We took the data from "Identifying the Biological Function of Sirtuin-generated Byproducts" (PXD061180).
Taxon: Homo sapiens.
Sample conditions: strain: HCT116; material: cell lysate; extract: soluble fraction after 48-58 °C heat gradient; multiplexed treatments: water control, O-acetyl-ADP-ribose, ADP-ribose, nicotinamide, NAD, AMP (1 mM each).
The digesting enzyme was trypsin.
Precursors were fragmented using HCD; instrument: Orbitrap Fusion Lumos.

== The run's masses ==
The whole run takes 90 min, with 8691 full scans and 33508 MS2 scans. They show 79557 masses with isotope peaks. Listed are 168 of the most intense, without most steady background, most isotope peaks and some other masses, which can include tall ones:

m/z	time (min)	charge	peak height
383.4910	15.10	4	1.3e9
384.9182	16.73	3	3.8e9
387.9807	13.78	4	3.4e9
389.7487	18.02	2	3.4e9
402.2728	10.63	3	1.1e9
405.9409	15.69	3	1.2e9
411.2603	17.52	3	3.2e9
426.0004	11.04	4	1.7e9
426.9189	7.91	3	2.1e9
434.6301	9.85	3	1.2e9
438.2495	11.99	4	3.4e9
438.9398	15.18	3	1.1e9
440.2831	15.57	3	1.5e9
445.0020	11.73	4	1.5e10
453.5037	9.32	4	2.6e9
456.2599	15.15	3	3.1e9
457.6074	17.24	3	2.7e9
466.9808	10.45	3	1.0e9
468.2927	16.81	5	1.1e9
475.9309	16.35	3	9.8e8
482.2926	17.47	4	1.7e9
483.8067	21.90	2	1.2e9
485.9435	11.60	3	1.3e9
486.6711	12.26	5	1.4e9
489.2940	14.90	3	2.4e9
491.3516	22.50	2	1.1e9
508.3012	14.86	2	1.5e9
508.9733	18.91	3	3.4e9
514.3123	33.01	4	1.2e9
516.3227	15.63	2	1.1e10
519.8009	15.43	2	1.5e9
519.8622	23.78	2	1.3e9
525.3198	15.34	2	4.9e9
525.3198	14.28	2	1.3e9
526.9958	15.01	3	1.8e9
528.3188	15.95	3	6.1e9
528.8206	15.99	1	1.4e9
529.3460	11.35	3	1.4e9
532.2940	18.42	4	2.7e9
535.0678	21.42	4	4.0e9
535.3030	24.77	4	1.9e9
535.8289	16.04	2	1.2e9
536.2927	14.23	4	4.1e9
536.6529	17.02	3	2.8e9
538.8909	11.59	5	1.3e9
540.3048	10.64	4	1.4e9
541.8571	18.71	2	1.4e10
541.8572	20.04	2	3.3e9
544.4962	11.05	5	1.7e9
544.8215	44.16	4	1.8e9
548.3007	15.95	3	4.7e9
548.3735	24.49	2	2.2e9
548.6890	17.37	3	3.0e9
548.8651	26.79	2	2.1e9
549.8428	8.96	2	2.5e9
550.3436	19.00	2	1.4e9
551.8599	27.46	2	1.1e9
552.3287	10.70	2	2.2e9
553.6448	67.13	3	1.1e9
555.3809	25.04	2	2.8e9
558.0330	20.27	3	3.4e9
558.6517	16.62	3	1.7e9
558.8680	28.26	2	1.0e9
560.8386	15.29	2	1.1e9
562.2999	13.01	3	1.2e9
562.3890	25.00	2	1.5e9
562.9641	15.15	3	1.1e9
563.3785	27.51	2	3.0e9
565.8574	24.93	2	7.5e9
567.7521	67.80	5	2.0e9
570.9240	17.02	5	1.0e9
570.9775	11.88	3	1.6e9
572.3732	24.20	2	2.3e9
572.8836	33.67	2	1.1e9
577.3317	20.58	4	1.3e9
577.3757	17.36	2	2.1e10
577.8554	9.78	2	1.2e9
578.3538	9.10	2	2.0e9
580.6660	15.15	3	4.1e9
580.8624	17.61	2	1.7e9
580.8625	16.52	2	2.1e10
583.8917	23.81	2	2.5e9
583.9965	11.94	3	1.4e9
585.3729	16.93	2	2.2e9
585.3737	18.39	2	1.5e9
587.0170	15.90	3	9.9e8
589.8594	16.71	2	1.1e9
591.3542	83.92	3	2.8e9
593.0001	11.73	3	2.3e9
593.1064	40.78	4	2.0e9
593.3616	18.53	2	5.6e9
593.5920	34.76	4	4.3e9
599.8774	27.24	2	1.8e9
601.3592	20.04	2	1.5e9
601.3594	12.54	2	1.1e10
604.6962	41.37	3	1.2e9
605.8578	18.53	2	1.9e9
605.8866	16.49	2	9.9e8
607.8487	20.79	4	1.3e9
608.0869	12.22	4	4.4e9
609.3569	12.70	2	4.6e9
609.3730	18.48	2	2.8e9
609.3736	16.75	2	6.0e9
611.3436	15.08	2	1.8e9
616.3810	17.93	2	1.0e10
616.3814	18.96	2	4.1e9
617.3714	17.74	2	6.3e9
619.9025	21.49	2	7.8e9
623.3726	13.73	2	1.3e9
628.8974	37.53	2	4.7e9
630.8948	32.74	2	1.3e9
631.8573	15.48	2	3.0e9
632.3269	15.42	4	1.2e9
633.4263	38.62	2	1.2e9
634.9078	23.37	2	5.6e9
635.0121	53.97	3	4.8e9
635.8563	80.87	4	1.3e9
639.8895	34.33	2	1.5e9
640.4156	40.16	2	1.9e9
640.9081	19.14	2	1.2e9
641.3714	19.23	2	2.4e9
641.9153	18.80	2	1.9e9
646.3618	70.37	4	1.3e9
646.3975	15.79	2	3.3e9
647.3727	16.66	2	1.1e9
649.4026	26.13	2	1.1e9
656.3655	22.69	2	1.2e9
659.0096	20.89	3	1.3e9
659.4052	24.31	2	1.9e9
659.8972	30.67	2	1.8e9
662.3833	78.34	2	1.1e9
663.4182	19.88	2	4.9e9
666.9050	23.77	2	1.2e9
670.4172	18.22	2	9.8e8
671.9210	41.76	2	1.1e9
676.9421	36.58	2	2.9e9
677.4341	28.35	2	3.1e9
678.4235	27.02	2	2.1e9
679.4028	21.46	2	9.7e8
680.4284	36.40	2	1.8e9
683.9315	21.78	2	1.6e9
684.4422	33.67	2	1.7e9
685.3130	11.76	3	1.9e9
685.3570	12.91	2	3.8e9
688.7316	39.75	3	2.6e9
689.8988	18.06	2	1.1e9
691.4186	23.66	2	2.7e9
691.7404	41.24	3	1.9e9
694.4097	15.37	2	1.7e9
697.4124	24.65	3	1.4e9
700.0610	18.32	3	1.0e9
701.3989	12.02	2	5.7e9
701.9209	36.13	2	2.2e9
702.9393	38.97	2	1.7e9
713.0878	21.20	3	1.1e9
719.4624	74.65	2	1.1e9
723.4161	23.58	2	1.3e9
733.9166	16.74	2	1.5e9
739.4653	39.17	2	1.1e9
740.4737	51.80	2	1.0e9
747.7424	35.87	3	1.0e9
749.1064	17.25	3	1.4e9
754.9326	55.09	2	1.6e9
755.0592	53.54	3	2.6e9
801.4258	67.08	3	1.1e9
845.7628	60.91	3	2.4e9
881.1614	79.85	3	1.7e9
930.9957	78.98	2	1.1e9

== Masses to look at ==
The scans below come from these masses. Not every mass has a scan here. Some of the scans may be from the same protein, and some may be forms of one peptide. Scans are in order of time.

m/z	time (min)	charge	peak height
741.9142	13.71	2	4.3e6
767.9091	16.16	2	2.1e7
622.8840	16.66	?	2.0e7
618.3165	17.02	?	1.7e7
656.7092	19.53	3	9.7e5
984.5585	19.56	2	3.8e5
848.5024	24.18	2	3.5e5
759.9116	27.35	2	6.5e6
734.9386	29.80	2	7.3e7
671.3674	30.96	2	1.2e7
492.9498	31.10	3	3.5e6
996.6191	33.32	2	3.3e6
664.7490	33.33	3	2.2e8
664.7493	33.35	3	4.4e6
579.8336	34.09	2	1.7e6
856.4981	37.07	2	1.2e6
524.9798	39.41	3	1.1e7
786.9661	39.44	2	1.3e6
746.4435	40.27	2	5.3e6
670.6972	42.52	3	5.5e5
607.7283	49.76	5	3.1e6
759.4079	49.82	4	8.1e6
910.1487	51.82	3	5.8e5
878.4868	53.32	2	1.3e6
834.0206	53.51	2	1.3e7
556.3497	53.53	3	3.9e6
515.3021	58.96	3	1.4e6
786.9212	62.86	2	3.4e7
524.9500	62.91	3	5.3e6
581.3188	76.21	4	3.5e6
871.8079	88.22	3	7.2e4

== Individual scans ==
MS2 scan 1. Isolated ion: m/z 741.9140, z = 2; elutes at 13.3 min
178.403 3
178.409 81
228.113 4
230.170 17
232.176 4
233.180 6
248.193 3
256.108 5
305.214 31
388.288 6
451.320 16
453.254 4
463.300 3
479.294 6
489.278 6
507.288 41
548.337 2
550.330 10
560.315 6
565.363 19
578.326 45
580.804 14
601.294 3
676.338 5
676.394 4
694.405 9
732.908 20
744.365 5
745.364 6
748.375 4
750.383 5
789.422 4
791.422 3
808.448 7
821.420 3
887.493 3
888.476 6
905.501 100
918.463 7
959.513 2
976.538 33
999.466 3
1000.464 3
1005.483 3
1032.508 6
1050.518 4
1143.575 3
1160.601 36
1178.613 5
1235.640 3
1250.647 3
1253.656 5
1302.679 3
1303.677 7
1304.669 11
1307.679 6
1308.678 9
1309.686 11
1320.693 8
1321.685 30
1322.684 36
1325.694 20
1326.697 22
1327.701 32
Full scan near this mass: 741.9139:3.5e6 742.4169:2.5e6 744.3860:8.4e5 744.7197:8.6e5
Best hit: [TMTpro]-W[Oxidation]APNENK[TMTpro] 0.90
Labelled peaks: 905.501 is y5; 578.326 is b2; 507.288 is b1; 976.538 is y6; 305.214 is intact tag; 732.908 is prec-18^2; 565.363 is y2; 451.320 is y1; 550.330 is a2; 694.405 is y3; 918.463 is b5; 808.448 is y4; 1032.508 is b6; 560.315 is b2-18; 479.294 is a1; 888.476 is y5-17; 789.422 is b4; 453.254 is y5^2; 676.394 is y3-18; 887.493 is y5-18; 791.422 is y4-17; 548.337 is y2-17; 959.513 is y6-17

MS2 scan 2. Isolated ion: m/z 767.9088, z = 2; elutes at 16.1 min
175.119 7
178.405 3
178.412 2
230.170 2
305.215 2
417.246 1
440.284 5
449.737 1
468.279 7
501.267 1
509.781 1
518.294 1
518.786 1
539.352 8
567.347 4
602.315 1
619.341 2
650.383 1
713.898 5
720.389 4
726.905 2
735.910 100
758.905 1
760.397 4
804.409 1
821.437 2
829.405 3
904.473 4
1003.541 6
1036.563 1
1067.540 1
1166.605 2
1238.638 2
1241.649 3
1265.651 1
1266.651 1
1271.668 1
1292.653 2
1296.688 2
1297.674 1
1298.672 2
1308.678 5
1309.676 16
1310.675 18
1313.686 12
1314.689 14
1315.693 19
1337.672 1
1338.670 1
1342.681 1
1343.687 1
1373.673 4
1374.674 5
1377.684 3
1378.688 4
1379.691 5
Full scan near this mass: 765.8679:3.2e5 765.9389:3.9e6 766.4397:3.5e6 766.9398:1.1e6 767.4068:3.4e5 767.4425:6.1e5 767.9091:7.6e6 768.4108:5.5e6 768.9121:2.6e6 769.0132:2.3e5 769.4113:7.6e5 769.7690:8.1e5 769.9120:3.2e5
Best hit: [TMTpro]-YVM[Oxidation]TTTTLER 0.99
Labelled peaks: 735.910 is prec-64^2; 539.352 is a2; 175.119 is y1; 468.279 is b1; 1003.541 is y9-64; 440.284 is a1; 720.389 is y6; 904.473 is y8-64; 567.347 is b2; 821.437 is y7; 619.341 is y5; 305.215 is intact tag; 758.905 is prec-18^2; 501.267 is y4-17; 1067.540 is y9; 518.294 is y4; 650.383 is b3-64; 602.315 is y5-17; 1343.687 is b9-18 M+1; 1342.681 is b9-18; 804.409 is y7-17; 417.246 is y3

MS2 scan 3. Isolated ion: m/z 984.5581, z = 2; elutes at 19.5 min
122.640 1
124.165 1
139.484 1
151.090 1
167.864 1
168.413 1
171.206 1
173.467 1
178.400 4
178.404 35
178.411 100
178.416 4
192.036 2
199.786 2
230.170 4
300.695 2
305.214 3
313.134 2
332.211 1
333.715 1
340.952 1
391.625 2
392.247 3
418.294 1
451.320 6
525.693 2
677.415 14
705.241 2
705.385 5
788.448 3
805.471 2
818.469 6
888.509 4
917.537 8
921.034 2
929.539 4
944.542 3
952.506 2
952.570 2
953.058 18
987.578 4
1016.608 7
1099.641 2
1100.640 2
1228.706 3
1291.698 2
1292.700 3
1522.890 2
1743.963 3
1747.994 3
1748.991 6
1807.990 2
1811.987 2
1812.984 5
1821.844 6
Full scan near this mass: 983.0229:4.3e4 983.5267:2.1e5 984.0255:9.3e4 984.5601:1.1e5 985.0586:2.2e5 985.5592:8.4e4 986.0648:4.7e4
Best hit: [TMTpro]-SQGQLVVM[Oxidation]QPEK[TMTpro] 0.99
Labelled peaks: 677.415 is y3; 917.537 is b6; 1016.608 is b7; 818.469 is b5; 451.320 is y1; 705.385 is b4; 888.509 is y5-64; 987.578 is y6-64; 788.448 is y4-17; 392.247 is b1; 305.214 is intact tag; 1292.700 is b9 M+1; 1100.640 is b8-64 M+1; 1099.641 is b8-64; 952.506 is y5; 1291.698 is b9; 805.471 is y4

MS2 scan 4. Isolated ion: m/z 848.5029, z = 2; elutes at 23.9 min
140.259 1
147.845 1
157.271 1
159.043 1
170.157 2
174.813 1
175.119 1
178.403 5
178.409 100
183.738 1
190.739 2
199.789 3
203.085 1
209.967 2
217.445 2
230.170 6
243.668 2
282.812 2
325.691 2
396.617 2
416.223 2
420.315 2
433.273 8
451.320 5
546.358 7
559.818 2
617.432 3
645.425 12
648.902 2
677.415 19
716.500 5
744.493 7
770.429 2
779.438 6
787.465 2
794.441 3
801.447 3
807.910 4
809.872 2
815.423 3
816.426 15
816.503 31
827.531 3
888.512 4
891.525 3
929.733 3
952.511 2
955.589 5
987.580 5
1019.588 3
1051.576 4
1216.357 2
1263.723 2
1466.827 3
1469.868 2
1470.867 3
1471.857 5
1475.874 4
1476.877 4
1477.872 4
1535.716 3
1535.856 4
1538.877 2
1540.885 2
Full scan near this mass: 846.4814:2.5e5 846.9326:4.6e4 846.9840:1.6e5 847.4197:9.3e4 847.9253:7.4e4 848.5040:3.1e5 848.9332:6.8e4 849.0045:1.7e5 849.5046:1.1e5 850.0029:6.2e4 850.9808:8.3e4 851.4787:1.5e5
Compared with scan 3, this peptide measures about 272.11 Da lighter. Recurring here: scan 3's y1, y3 and y5. Shifted by that mass: that scan's b4 to 433.273 (b1 here), b5 to 546.358 (b2 here), b6 to 645.425 (b3 here), b7 to 744.493 (b4 here), b9 to 1019.588 (b6 here).
Best hit: [TMTpro]-QLVVM[Oxidation]QPEK[TMTpro] 0.99
Labelled peaks: 816.503 is prec-64^2; 677.415 is y3; 645.425 is b3; 433.273 is b1; 546.358 is b2; 744.493 is b4; 987.580 is y6-64; 451.320 is y1; 955.589 is b6-64; 716.500 is a4; 1051.576 is y6; 888.512 is y5-64; 617.432 is a3; 891.525 is b5; 1019.588 is b6; 827.531 is b5-64; 952.511 is y5; 787.465 is y4-18; 1263.723 is y8

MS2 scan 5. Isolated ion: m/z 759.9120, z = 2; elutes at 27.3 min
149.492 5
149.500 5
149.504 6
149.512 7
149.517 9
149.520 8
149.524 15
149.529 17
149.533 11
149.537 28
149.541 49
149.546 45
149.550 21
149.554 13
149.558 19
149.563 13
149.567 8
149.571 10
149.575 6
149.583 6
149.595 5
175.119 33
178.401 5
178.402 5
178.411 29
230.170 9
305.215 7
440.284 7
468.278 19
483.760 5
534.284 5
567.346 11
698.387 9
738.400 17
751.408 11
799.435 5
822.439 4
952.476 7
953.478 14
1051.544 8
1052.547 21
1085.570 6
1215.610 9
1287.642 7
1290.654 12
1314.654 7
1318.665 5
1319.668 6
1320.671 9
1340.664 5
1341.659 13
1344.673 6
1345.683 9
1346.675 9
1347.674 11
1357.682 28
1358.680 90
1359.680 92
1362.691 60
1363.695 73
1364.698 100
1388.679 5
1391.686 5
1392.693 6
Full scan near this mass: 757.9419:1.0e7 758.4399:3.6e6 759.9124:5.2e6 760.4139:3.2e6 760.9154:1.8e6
Against scan 2, this peptide measures about 15.99 Da lighter. The peaks in common include that scan's b1, b2 and y1. Shifted by that mass: scan 2's y9 to 1051.544.
Best hit: [TMTpro]-YVMTTTTLER 0.90
Labelled peaks: 175.119 is y1; 468.278 is b1; 567.346 is b2; 698.387 is b3; 1051.544 is y9; 440.284 is a1; 305.215 is intact tag; 952.476 is y8; 799.435 is b4

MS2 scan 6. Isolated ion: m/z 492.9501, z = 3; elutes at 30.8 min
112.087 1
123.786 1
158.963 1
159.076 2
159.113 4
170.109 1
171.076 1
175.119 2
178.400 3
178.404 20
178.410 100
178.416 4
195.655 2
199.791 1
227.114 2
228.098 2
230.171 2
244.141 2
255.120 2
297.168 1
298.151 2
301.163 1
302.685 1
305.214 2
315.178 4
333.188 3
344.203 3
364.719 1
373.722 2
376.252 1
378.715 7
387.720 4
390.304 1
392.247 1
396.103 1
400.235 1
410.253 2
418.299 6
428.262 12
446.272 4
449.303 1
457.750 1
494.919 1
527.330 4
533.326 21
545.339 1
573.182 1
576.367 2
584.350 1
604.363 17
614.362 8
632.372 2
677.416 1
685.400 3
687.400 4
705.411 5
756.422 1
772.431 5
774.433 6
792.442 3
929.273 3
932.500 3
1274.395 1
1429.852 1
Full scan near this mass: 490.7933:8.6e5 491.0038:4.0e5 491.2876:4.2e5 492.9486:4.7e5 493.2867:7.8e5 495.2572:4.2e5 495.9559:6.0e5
Best hit: no reliable match

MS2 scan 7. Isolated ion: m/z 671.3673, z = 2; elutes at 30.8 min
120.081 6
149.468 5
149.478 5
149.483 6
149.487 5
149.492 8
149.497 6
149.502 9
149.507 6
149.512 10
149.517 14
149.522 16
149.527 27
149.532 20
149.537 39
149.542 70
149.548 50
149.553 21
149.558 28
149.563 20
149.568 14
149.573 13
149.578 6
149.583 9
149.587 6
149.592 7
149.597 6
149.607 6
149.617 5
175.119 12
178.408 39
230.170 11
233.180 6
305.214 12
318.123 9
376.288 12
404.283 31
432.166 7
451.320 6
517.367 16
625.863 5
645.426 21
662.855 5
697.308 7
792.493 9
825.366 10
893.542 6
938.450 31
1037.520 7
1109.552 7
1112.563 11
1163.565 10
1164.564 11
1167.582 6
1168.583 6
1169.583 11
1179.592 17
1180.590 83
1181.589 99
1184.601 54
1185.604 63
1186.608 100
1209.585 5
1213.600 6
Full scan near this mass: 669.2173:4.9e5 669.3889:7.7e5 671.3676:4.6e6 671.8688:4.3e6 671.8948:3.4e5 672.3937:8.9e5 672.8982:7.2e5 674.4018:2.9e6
Best hit: [TMTpro]-VLQFTNC[Carbamidomethyl]R 0.99
Labelled peaks: 404.283 is b1; 938.450 is y7; 645.426 is b3; 517.367 is b2; 376.288 is a1; 305.214 is intact tag; 175.119 is y1; 825.366 is y6; 318.123 is y2-17; 792.493 is b4; 432.166 is y3-17; 697.308 is y5; 893.542 is b5; 120.081 is Imm-F; 662.855 is prec-17^2

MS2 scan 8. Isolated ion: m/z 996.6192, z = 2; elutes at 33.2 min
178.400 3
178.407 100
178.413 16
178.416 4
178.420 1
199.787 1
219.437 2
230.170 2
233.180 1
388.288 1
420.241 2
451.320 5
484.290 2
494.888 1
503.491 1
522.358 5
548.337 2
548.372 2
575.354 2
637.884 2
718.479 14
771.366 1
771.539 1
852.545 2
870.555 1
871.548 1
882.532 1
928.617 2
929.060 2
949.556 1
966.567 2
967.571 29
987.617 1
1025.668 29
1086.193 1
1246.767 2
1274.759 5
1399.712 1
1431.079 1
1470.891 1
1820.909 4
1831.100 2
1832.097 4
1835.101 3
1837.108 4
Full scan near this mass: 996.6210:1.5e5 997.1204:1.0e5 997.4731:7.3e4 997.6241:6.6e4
Best hit: [TMTpro]-DK[TMTpro]DPPIPVAK[TMTpro] 0.99
Labelled peaks: 967.571 is b3; 1025.668 is y7; 718.479 is y4; 451.320 is y1; 522.358 is y2; 1274.759 is b6; 637.884 is b6^2; 420.241 is b1; 928.617 is y6; 1246.767 is a6; 852.545 is b2; 575.354 is int. PPIPVA; 949.556 is b3-18; 987.617 is prec-18^2; 1470.891 is b8

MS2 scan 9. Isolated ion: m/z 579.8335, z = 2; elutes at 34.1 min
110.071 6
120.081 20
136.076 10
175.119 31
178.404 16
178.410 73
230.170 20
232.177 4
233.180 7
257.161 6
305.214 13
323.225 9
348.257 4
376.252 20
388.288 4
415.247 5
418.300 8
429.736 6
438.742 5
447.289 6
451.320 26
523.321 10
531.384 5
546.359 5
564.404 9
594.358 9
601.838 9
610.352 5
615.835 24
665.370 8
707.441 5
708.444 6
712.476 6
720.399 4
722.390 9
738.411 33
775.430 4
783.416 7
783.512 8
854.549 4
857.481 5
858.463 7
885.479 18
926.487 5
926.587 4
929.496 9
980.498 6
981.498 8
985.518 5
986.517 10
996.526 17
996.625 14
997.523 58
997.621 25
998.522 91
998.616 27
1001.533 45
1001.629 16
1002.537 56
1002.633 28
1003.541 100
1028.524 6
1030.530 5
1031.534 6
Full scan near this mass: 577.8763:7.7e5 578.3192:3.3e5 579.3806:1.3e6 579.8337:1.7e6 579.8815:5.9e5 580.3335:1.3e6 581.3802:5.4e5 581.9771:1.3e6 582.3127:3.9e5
Best hit: [TMTpro]-AFSQFVR 0.98
Labelled peaks: 738.411 is b4; 175.119 is y1; 120.081 is Imm-F; 376.252 is b1; 885.479 is b5; 305.214 is intact tag; 523.321 is b2; 783.416 is y6; 257.161 is y2-17; 610.352 is b3; 857.481 is a5; 348.257 is a1; 720.399 is b4-18

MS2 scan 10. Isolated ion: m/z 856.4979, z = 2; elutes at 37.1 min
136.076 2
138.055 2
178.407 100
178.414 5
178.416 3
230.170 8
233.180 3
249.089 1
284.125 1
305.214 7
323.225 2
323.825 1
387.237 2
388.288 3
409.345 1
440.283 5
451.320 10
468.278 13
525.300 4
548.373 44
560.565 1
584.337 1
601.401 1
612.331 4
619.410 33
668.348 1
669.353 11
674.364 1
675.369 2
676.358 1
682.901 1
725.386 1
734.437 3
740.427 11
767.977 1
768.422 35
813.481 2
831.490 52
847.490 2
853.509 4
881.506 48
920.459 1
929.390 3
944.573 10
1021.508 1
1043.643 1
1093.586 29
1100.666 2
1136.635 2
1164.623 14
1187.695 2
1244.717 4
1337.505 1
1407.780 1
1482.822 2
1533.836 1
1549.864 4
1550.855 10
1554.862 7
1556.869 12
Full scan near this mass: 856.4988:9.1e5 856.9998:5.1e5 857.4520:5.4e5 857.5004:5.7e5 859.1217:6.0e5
Best hit: [TMTpro]-YGSGVLPDAPK[TMTpro] 0.99
Labelled peaks: 831.490 is y5; 881.506 is b6; 548.373 is y2; 768.422 is b5; 619.410 is y3; 1093.586 is b8; 1164.623 is b9; 468.278 is b1; 669.353 is b4; 740.427 is a5; 451.320 is y1; 944.573 is y6; 305.214 is intact tag; 440.283 is a1; 525.300 is b2; 612.331 is b3; 1244.717 is y10; 853.509 is a6; 734.437 is y4; 1100.666 is y8; 813.481 is y5-18; 847.490 is prec-18^2; 1187.695 is y9; 1136.635 is a9; 136.076 is Imm-Y; 1043.643 is y7; 601.401 is y3-18; 584.337 is a3; 284.125 is int. PDA

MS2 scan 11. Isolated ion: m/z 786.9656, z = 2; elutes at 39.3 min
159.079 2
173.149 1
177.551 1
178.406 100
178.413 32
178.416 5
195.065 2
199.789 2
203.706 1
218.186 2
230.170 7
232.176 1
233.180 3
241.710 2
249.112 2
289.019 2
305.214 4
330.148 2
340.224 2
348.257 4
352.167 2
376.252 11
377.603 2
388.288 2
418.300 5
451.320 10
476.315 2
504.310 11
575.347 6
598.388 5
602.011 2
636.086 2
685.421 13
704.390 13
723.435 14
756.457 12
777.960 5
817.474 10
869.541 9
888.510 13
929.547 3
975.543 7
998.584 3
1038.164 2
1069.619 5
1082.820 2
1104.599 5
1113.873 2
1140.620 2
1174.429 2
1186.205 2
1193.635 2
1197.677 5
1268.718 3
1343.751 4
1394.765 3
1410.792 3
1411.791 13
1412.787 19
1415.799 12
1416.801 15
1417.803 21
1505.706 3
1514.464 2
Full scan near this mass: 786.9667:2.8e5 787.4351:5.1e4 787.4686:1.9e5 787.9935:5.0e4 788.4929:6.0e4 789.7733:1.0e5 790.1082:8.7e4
Best hit: [TMTpro]-AQAELASFK[TMTpro] 0.99
Labelled peaks: 888.510 is b6; 704.390 is b4; 685.421 is y3; 756.457 is y4; 504.310 is b2; 376.252 is b1; 817.474 is b5; 451.320 is y1; 869.541 is y5; 975.543 is b7; 575.347 is b3; 1104.599 is b8-18; 1069.619 is y7; 1197.677 is y8; 598.388 is y2; 777.960 is prec-18^2; 348.257 is a1; 305.214 is intact tag; 998.584 is y6; 476.315 is a2

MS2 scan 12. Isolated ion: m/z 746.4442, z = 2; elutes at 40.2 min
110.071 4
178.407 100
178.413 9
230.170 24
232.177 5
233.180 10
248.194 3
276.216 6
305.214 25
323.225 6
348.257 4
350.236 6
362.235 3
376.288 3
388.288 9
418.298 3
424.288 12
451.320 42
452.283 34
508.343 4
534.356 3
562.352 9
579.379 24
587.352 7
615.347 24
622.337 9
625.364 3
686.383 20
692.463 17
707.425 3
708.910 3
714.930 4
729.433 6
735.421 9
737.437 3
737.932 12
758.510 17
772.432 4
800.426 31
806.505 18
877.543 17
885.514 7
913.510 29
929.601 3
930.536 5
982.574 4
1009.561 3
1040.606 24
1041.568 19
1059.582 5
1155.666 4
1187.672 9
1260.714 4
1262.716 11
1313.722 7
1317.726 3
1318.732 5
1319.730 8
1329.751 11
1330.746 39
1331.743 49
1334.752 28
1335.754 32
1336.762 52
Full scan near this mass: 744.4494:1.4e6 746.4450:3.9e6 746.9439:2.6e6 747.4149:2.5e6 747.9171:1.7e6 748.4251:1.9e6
Best hit: [TMTpro]-FYANLQK[TMTpro] 0.99
Labelled peaks: 451.320 is y1; 452.283 is b1; 800.426 is b4; 913.510 is b5; 305.214 is intact tag; 1040.606 is y6; 615.347 is b2; 579.379 is y2; 686.383 is b3; 1041.568 is b6; 806.505 is y4; 692.463 is y3; 877.543 is y5; 424.288 is a1; 737.932 is prec-17^2; 562.352 is y2-17; 885.514 is a5; 587.352 is a2; 772.432 is a4; 737.437 is prec-18^2

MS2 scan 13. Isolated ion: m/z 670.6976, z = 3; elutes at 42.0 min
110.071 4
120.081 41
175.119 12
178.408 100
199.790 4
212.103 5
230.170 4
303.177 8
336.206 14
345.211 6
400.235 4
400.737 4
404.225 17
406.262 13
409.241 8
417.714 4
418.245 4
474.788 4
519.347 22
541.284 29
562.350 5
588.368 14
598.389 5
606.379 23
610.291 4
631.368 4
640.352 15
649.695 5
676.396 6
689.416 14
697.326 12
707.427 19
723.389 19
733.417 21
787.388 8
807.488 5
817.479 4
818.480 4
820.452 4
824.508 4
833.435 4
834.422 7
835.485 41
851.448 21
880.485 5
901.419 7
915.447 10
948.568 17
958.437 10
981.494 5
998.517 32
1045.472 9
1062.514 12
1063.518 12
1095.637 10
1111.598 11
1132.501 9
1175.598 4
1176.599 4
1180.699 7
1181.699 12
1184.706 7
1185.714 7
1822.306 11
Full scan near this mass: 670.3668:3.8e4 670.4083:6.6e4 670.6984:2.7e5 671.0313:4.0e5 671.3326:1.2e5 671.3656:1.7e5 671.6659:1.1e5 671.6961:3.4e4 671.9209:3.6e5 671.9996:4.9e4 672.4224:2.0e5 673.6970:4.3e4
Best hit: [TMTpro]-TLSTQLFQM[Oxidation]VHTQR 0.99
Labelled peaks: 835.485 is b5; 120.081 is Imm-F; 998.517 is y8-64; 541.284 is y4; 606.379 is b3; 519.347 is b2; 851.448 is y7-64; 707.427 is b4; 723.389 is y6-64; 948.568 is b6; 404.225 is y3; 640.352 is y5; 689.416 is b4-18; 588.368 is b3-18; 406.262 is b1; 175.119 is y1; 1063.518 is y8 M+1; 1062.514 is y8; 1111.598 is y9-64; 1095.637 is b7; 915.447 is y7; 303.177 is y2; 787.388 is y6; 807.488 is a5; 1176.599 is y9 M+1; 1175.598 is y9; 110.071 is Imm-H; 817.479 is b5-18

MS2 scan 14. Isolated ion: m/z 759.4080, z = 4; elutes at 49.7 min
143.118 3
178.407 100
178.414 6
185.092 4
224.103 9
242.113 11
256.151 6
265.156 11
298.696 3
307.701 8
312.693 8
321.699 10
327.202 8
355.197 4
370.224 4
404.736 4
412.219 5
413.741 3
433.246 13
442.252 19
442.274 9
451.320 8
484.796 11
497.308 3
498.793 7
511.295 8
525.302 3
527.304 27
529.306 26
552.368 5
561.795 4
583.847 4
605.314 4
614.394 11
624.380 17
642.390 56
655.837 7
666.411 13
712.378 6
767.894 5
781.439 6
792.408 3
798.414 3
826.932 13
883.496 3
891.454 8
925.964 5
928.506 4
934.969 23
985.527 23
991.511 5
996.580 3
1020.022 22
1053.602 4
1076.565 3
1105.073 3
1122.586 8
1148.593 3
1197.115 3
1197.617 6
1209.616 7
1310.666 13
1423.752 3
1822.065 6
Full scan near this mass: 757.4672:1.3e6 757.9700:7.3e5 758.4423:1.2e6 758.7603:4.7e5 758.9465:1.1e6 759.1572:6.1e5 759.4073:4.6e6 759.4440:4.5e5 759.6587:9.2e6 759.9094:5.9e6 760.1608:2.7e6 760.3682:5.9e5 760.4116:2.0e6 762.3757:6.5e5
Best hit: [TMTpro]-HSLPSGLGLSETQITSHGFDNTK[TMTpro] 0.99
Labelled peaks: 642.390 is b3; 527.304 is b8^2; 529.306 is b2; 985.527 is y6; 934.969 is y14^2; 1020.022 is y16^2; 442.252 is b6^2; 624.380 is b3-18; 826.932 is y12^2; 433.246 is b6-18^2; 666.411 is y3; 1310.666 is y9; 242.113 is int. PSG; 614.394 is a3; 265.156 is b2^2; 321.699 is b3^2; 224.103 is int. PSG-18; 442.274 is b1; 511.295 is b2-18; 451.320 is y1; 1122.586 is y7; 312.693 is b3-18^2; 891.454 is y13^2; 498.793 is b7^2; 1209.616 is y8; 655.837 is y9^2; 1197.617 is y20^2 M+1; 781.439 is y4; 256.151 is b2-18^2; 712.378 is y10^2; 991.511 is y15^2; 412.219 is int. PSGLG; 925.964 is y14-18^2; 552.368 is y2; 767.894 is y11-17^2; 370.224 is b4^2; 355.197 is int. LPSG; 185.092 is int. PS; 1053.602 is b8; 561.795 is y7^2; 928.506 is y5; 404.736 is b5-18^2; 583.847 is b9^2; 605.314 is y8^2; 1148.593 is y19^2; 1423.752 is y10; 1197.115 is y20^2; 1105.073 is y18^2; 525.302 is int. PSGLGL; 1076.565 is y17^2; 798.414 is y20^3; 883.496 is b6; 996.580 is b7; 413.741 is b5^2

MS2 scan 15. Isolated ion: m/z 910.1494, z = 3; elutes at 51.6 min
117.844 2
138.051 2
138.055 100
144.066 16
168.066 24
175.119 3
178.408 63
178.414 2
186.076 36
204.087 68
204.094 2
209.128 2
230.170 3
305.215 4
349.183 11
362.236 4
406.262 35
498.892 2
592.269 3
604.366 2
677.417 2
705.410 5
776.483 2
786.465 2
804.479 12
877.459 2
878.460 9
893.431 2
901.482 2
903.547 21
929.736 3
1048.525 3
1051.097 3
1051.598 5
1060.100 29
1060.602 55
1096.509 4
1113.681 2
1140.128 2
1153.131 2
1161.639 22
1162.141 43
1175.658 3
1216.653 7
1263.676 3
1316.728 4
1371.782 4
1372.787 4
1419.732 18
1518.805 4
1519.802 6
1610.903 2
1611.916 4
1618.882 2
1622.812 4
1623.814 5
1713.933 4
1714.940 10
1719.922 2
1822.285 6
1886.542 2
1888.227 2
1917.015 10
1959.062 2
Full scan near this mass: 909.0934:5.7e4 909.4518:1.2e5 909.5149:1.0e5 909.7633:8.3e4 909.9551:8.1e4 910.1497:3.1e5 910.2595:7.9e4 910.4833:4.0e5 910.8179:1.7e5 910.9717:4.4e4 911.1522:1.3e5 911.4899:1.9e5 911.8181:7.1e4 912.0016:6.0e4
Best hit: [TMTpro]-TPTTVVPLISTIAGDSSR, carrying O-linked sugar of composition HexNAc3 (+609.238 Da) at an undetermined site 0.90
Labelled peaks: 138.055 is ox HexNAc fragment; 204.087 is ox HexNAc; 1060.602 is Y0^2 M+1; 1162.141 is Y1^2 M+1; 186.076 is ox HexNAc-H2O; 406.262 is b1; 1060.100 is Y0^2; 168.066 is ox HexNAc-2H2O; 1161.639 is Y1^2; 903.547 is b6; 144.066 is ox HexNAc fragment; 804.479 is b5; 349.183 is y3; 1216.653 is y12; 705.410 is b4; 1713.933 is y17; 305.215 is intact tag; 175.119 is y1; 592.269 is y6; 677.417 is a4; 604.366 is b3; 1113.681 is b8; 786.465 is b5-18; 776.483 is a5; 893.431 is y9

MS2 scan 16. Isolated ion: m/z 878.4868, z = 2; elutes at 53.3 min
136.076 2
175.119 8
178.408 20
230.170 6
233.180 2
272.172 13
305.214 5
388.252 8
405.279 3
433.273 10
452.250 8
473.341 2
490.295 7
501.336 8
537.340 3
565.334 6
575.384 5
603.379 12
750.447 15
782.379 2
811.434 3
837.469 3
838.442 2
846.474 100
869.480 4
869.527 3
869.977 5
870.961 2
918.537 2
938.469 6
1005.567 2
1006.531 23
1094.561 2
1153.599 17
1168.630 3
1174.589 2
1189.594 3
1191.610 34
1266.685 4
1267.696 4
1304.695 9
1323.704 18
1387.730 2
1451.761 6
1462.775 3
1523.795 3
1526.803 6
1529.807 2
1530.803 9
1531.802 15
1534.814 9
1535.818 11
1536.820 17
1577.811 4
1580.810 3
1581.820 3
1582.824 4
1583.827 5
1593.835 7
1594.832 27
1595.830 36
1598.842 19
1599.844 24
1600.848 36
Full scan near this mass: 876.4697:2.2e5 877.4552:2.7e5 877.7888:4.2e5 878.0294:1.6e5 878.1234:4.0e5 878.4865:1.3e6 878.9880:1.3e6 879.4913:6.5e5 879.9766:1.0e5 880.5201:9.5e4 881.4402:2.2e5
Best hit: [TMTpro]-QGIFPASYVQVSR 0.99
Labelled peaks: 1006.531 is y9; 1323.704 is y12; 1153.599 is y10; 750.447 is b4; 603.379 is b3; 433.273 is b1; 175.119 is y1; 490.295 is b2; 869.977 is prec-17^2; 575.384 is a3; 305.214 is intact tag; 1267.696 is b9; 1266.685 is y11; 869.480 is prec-18^2; 405.279 is a1; 1168.630 is b8; 1005.567 is b7; 136.076 is Imm-Y; 918.537 is b6; 838.442 is y7

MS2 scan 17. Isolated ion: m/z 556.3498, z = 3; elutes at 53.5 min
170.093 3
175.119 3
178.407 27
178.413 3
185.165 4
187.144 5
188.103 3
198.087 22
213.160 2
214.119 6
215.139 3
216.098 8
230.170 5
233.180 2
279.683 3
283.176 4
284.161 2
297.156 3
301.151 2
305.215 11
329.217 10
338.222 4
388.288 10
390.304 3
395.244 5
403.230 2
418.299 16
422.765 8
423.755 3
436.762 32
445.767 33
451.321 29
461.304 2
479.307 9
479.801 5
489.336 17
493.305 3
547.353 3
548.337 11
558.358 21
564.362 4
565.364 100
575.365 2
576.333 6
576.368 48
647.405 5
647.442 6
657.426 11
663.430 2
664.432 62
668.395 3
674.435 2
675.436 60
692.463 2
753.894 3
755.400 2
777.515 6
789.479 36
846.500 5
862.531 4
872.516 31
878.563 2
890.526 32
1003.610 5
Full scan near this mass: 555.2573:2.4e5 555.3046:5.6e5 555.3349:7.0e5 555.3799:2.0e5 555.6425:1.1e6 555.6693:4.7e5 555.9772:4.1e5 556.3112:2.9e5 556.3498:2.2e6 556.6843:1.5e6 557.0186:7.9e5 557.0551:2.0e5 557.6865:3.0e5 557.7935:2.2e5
Best hit: [TMTpro]-IASVNTLVNK[TMTpro] 0.99
Labelled peaks: 565.364 is y2; 664.432 is y3; 675.436 is b4; 576.368 is b3; 789.479 is b5; 890.526 is b6; 872.516 is b6-18; 451.321 is y1; 198.087 is int. NT-18; 558.358 is b3-18; 489.336 is b2; 418.299 is b1; 657.426 is b4-18; 305.215 is intact tag; 548.337 is y2-17; 216.098 is int. NT; 777.515 is y4; 647.442 is a4; 214.119 is int. VN; 647.405 is y3-17; 1003.610 is b7; 187.144 is int. TL-28; 185.165 is int. LV-28; 862.531 is a6; 390.304 is a1; 188.103 is int. NT-28; 215.139 is int. TL; 547.353 is y2-18; 878.563 is y5; 213.160 is int. LV; 301.151 is int. SVN

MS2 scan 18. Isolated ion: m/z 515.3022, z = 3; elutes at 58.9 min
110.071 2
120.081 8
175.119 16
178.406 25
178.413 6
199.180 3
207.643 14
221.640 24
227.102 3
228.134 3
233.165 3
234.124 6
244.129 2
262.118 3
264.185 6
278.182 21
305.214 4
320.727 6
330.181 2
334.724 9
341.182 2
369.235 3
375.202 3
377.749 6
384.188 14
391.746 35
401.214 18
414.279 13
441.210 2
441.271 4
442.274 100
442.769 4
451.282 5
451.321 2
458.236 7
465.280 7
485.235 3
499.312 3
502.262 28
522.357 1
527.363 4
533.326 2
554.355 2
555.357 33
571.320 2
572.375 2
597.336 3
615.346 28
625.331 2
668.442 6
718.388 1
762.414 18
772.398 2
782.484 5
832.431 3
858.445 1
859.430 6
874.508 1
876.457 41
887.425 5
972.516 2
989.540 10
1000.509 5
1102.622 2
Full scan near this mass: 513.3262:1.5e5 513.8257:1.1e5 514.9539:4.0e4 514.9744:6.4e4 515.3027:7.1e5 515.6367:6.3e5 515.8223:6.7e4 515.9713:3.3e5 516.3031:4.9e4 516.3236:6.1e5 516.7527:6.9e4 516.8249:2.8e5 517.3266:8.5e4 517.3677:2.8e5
Best hit: [TMTpro]-HLLNFLTPER 0.99
Labelled peaks: 442.274 is b1; 876.457 is y7; 391.746 is b4^2; 555.357 is b2; 502.262 is y4; 615.346 is y5; 221.640 is b1^2; 278.182 is b2^2; 762.414 is y6; 401.214 is y3; 175.119 is y1; 384.188 is y3-17; 414.279 is a1; 989.540 is y8; 334.724 is b3^2; 120.081 is Imm-F; 465.280 is b5^2; 668.442 is b3; 234.124 is int. NF-28; 859.430 is y7-17; 782.484 is b4; 527.363 is a2; 305.214 is intact tag; 228.134 is int. LN; 597.336 is y5-18; 485.235 is y4-17; 227.102 is int. PE; 375.202 is int. LNF; 262.118 is int. NF; 972.516 is y8-17; 1102.622 is y9; 110.071 is Imm-H; 858.445 is y7-18

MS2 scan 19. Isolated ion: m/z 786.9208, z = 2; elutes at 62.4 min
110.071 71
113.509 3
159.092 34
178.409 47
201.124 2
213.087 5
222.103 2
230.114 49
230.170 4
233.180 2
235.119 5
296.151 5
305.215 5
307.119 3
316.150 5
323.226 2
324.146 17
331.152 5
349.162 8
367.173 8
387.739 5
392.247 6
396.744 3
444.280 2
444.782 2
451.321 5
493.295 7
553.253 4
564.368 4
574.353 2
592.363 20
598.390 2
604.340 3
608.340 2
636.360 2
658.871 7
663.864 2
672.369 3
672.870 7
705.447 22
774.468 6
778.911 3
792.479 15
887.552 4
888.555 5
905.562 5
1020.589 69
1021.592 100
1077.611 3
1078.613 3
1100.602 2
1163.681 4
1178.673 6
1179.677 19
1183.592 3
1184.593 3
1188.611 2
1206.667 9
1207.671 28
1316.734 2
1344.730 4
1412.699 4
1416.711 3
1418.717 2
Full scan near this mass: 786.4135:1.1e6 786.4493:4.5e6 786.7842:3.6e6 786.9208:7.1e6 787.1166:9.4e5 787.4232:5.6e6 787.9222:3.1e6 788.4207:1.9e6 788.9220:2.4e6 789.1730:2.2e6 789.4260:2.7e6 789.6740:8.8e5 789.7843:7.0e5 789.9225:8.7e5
Best hit: [TMTpro]-STVLSLDWHPN 0.99
Labelled peaks: 110.071 is Imm-H; 1020.589 is b7; 230.114 is y2; 159.092 is Imm-W; 705.447 is b4; 592.363 is b3; 324.146 is int. WH; 792.479 is b5; 1206.667 is b8; 349.162 is y3-18; 367.173 is y3; 493.295 is b2; 392.247 is b1; 1178.673 is a8; 774.468 is b5-18; 905.562 is b6; 316.150 is int. SLD; 213.087 is y2-17; 296.151 is int. WH-28; 235.119 is int. HP; 305.215 is intact tag; 888.555 is b6-18 M+1; 887.552 is b6-18; 553.253 is y4; 564.368 is a3; 672.369 is b9^2; 574.353 is b3-18; 201.124 is int. TV

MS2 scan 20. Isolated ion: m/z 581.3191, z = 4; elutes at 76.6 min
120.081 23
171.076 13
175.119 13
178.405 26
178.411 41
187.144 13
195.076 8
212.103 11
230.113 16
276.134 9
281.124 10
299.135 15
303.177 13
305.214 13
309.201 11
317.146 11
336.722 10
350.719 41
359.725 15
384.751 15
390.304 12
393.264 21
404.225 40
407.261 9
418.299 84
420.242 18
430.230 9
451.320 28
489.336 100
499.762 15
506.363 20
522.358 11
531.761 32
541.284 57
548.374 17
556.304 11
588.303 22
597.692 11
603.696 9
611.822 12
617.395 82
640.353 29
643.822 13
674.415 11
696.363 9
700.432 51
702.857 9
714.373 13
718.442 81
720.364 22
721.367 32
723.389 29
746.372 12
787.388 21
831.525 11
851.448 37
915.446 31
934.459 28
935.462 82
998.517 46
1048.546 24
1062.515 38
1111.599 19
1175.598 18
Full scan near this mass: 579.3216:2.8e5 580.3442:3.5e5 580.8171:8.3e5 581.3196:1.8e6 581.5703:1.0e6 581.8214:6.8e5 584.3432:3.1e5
Against scan 13, the neutral mass is about 312.18 Da heavier. Recurring here: scan 13's y2, y3, y4, y5, y6, y7, y8 and y9. Shifted by that mass: that scan's b1 to 718.442 (b4 here), b2 to 831.525 (b5 here).
Best hit: [TMTpro]-LAQTLSTQLFQM[Oxidation]VHTQR 0.99
Labelled peaks: 489.336 is b2; 418.299 is b1; 617.395 is b3; 718.442 is b4; 541.284 is y4; 700.432 is b4-18; 998.517 is y8-64; 404.225 is y3; 1062.515 is y8; 851.448 is y7-64; 531.761 is y8^2; 915.446 is y7; 723.389 is y6-64; 640.353 is y5; 120.081 is Imm-F; 588.303 is y9^2; 787.388 is y6; 1111.599 is y9-64; 1175.598 is y9; 230.113 is int. QT; 499.762 is y8-64^2; 299.135 is int. STQ-18; 303.177 is y2; 643.822 is y10-17^2; 305.214 is intact tag; 714.373 is y12-64^2; 175.119 is y1; 390.304 is a1; 746.372 is y12^2; 317.146 is int. STQ; 831.525 is b5; 212.103 is int. QT-18; 556.304 is y9-64^2; 430.230 is int. QTLS; 702.857 is y11^2; 276.134 is int. FQ

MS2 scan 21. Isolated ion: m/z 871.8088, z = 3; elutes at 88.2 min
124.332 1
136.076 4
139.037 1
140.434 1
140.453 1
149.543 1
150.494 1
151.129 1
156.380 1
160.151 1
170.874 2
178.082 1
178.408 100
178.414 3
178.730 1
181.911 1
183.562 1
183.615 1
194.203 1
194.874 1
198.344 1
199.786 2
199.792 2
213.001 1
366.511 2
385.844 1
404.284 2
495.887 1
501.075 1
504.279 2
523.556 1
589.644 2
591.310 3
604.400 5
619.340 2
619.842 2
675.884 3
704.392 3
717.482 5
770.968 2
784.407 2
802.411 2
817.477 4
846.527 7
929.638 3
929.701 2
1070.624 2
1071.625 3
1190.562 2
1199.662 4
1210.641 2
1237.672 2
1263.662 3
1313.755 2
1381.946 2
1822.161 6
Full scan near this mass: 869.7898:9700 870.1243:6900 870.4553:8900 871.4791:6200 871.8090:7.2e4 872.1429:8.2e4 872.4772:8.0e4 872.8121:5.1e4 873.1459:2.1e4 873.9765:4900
Best hit: [TMTpro]-VSLLEYNNIEGM[Oxidation]ILLSELSR 0.99
Labelled peaks: 846.527 is b5; 604.400 is b3; 717.482 is b4; 1199.662 is y11-64; 817.477 is y7; 136.076 is Imm-Y; 704.392 is y6; 591.310 is y5; 1263.662 is y11; 1071.625 is y10-64 M+1; 1070.624 is y10-64; 1237.672 is b8; 404.284 is b1; 504.279 is y4

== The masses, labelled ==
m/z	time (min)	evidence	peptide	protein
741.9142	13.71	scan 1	[TMTpro]-W[Oxidation]APNENK[TMTpro]	ARPC1B
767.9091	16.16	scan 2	[TMTpro]-YVM[Oxidation]TTTTLER	EIF2S1
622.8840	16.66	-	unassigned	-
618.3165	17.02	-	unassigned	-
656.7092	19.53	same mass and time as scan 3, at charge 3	[TMTpro]-SQGQLVVM[Oxidation]QPEK[TMTpro]	PDIA4
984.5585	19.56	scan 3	[TMTpro]-SQGQLVVM[Oxidation]QPEK[TMTpro]	PDIA4
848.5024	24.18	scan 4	[TMTpro]-QLVVM[Oxidation]QPEK[TMTpro]	PDIA4
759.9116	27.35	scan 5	[TMTpro]-YVMTTTTLER	EIF2S1
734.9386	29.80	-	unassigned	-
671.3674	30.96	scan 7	[TMTpro]-VLQFTNC[Carbamidomethyl]R	AMDHD2
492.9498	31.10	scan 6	unassigned	-
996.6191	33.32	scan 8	[TMTpro]-DK[TMTpro]DPPIPVAK[TMTpro]	PDIA4
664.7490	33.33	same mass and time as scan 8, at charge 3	[TMTpro]-DK[TMTpro]DPPIPVAK[TMTpro]	PDIA4
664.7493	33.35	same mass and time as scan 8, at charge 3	[TMTpro]-DK[TMTpro]DPPIPVAK[TMTpro]	PDIA4
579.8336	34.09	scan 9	[TMTpro]-AFSQFVR	CHD4
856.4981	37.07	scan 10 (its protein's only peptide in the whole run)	[TMTpro]-YGSGVLPDAPK[TMTpro]	RTF1 (rests on one peptide)
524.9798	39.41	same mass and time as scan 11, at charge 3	[TMTpro]-AQAELASFK[TMTpro]	GOLGB1
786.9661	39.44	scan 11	[TMTpro]-AQAELASFK[TMTpro]	GOLGB1
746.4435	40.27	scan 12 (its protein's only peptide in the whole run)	[TMTpro]-FYANLQK[TMTpro]	STARD5 (rests on one peptide)
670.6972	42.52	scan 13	[TMTpro]-TLSTQLFQM[Oxidation]VHTQR	ARFIP1
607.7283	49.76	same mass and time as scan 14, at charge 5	[TMTpro]-HSLPSGLGLSETQITSHGFDNTK[TMTpro]	ARFIP1
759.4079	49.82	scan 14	[TMTpro]-HSLPSGLGLSETQITSHGFDNTK[TMTpro]	ARFIP1
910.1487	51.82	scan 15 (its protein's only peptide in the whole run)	[TMTpro]-TPTTVVPLISTIAGDSSR with O-linked sugar of composition HexNAc3 (+609.238 Da); the site is not settled	VEZF1 (rests on one peptide)
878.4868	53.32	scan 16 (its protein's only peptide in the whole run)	[TMTpro]-QGIFPASYVQVSR	SORBS3 (rests on one peptide)
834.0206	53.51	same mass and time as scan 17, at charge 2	[TMTpro]-IASVNTLVNK[TMTpro]	ARFIP1
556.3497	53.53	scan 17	[TMTpro]-IASVNTLVNK[TMTpro]	ARFIP1
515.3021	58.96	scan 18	[TMTpro]-HLLNFLTPER	CHD4 (or a close relative)
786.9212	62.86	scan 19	[TMTpro]-STVLSLDWHPN	ARPC1B (or a close relative)
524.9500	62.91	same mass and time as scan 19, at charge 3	[TMTpro]-STVLSLDWHPN	ARPC1B (or a close relative)
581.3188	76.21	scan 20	[TMTpro]-LAQTLSTQLFQM[Oxidation]VHTQR	ARFIP1
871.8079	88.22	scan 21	[TMTpro]-VSLLEYNNIEGM[Oxidation]ILLSELSR	EIF2S1

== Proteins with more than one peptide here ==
- Scans 1 and 19: 2 peptides of Actin-related protein 2/3 complex subunit 1B (ARPC1B, O15143). These scans cover residues 104-110 and 143-153 of its 372 residues. 1 of the peptides could also come from a close relative.
- Scans 2, 5 and 21: 2 peptides of Eukaryotic translation initiation factor 2 subunit 1 (EIF2S1, P05198). These scans cover residues 34-53 and 235-244 of its 315 residues.
- Scans 3, 4 and 8: 3 peptides of Protein disulfide-isomerase A4 (PDIA4, P13667). These scans cover residues 110-119 and 351-362 of its 645 residues.
- Scans 9 and 18: 2 peptides of Chromodomain-helicase-DNA-binding protein 4 (CHD4, Q14839). These scans cover residues 180-186 and 914-923 of its 1912 residues. 1 of the peptides could also come from a close relative.
- Scans 13, 14, 17 and 20: 4 peptides of Arfaptin-1 (ARFIP1, P53367). These scans cover residues 35-57, 178-194 and 239-248 of its 373 residues.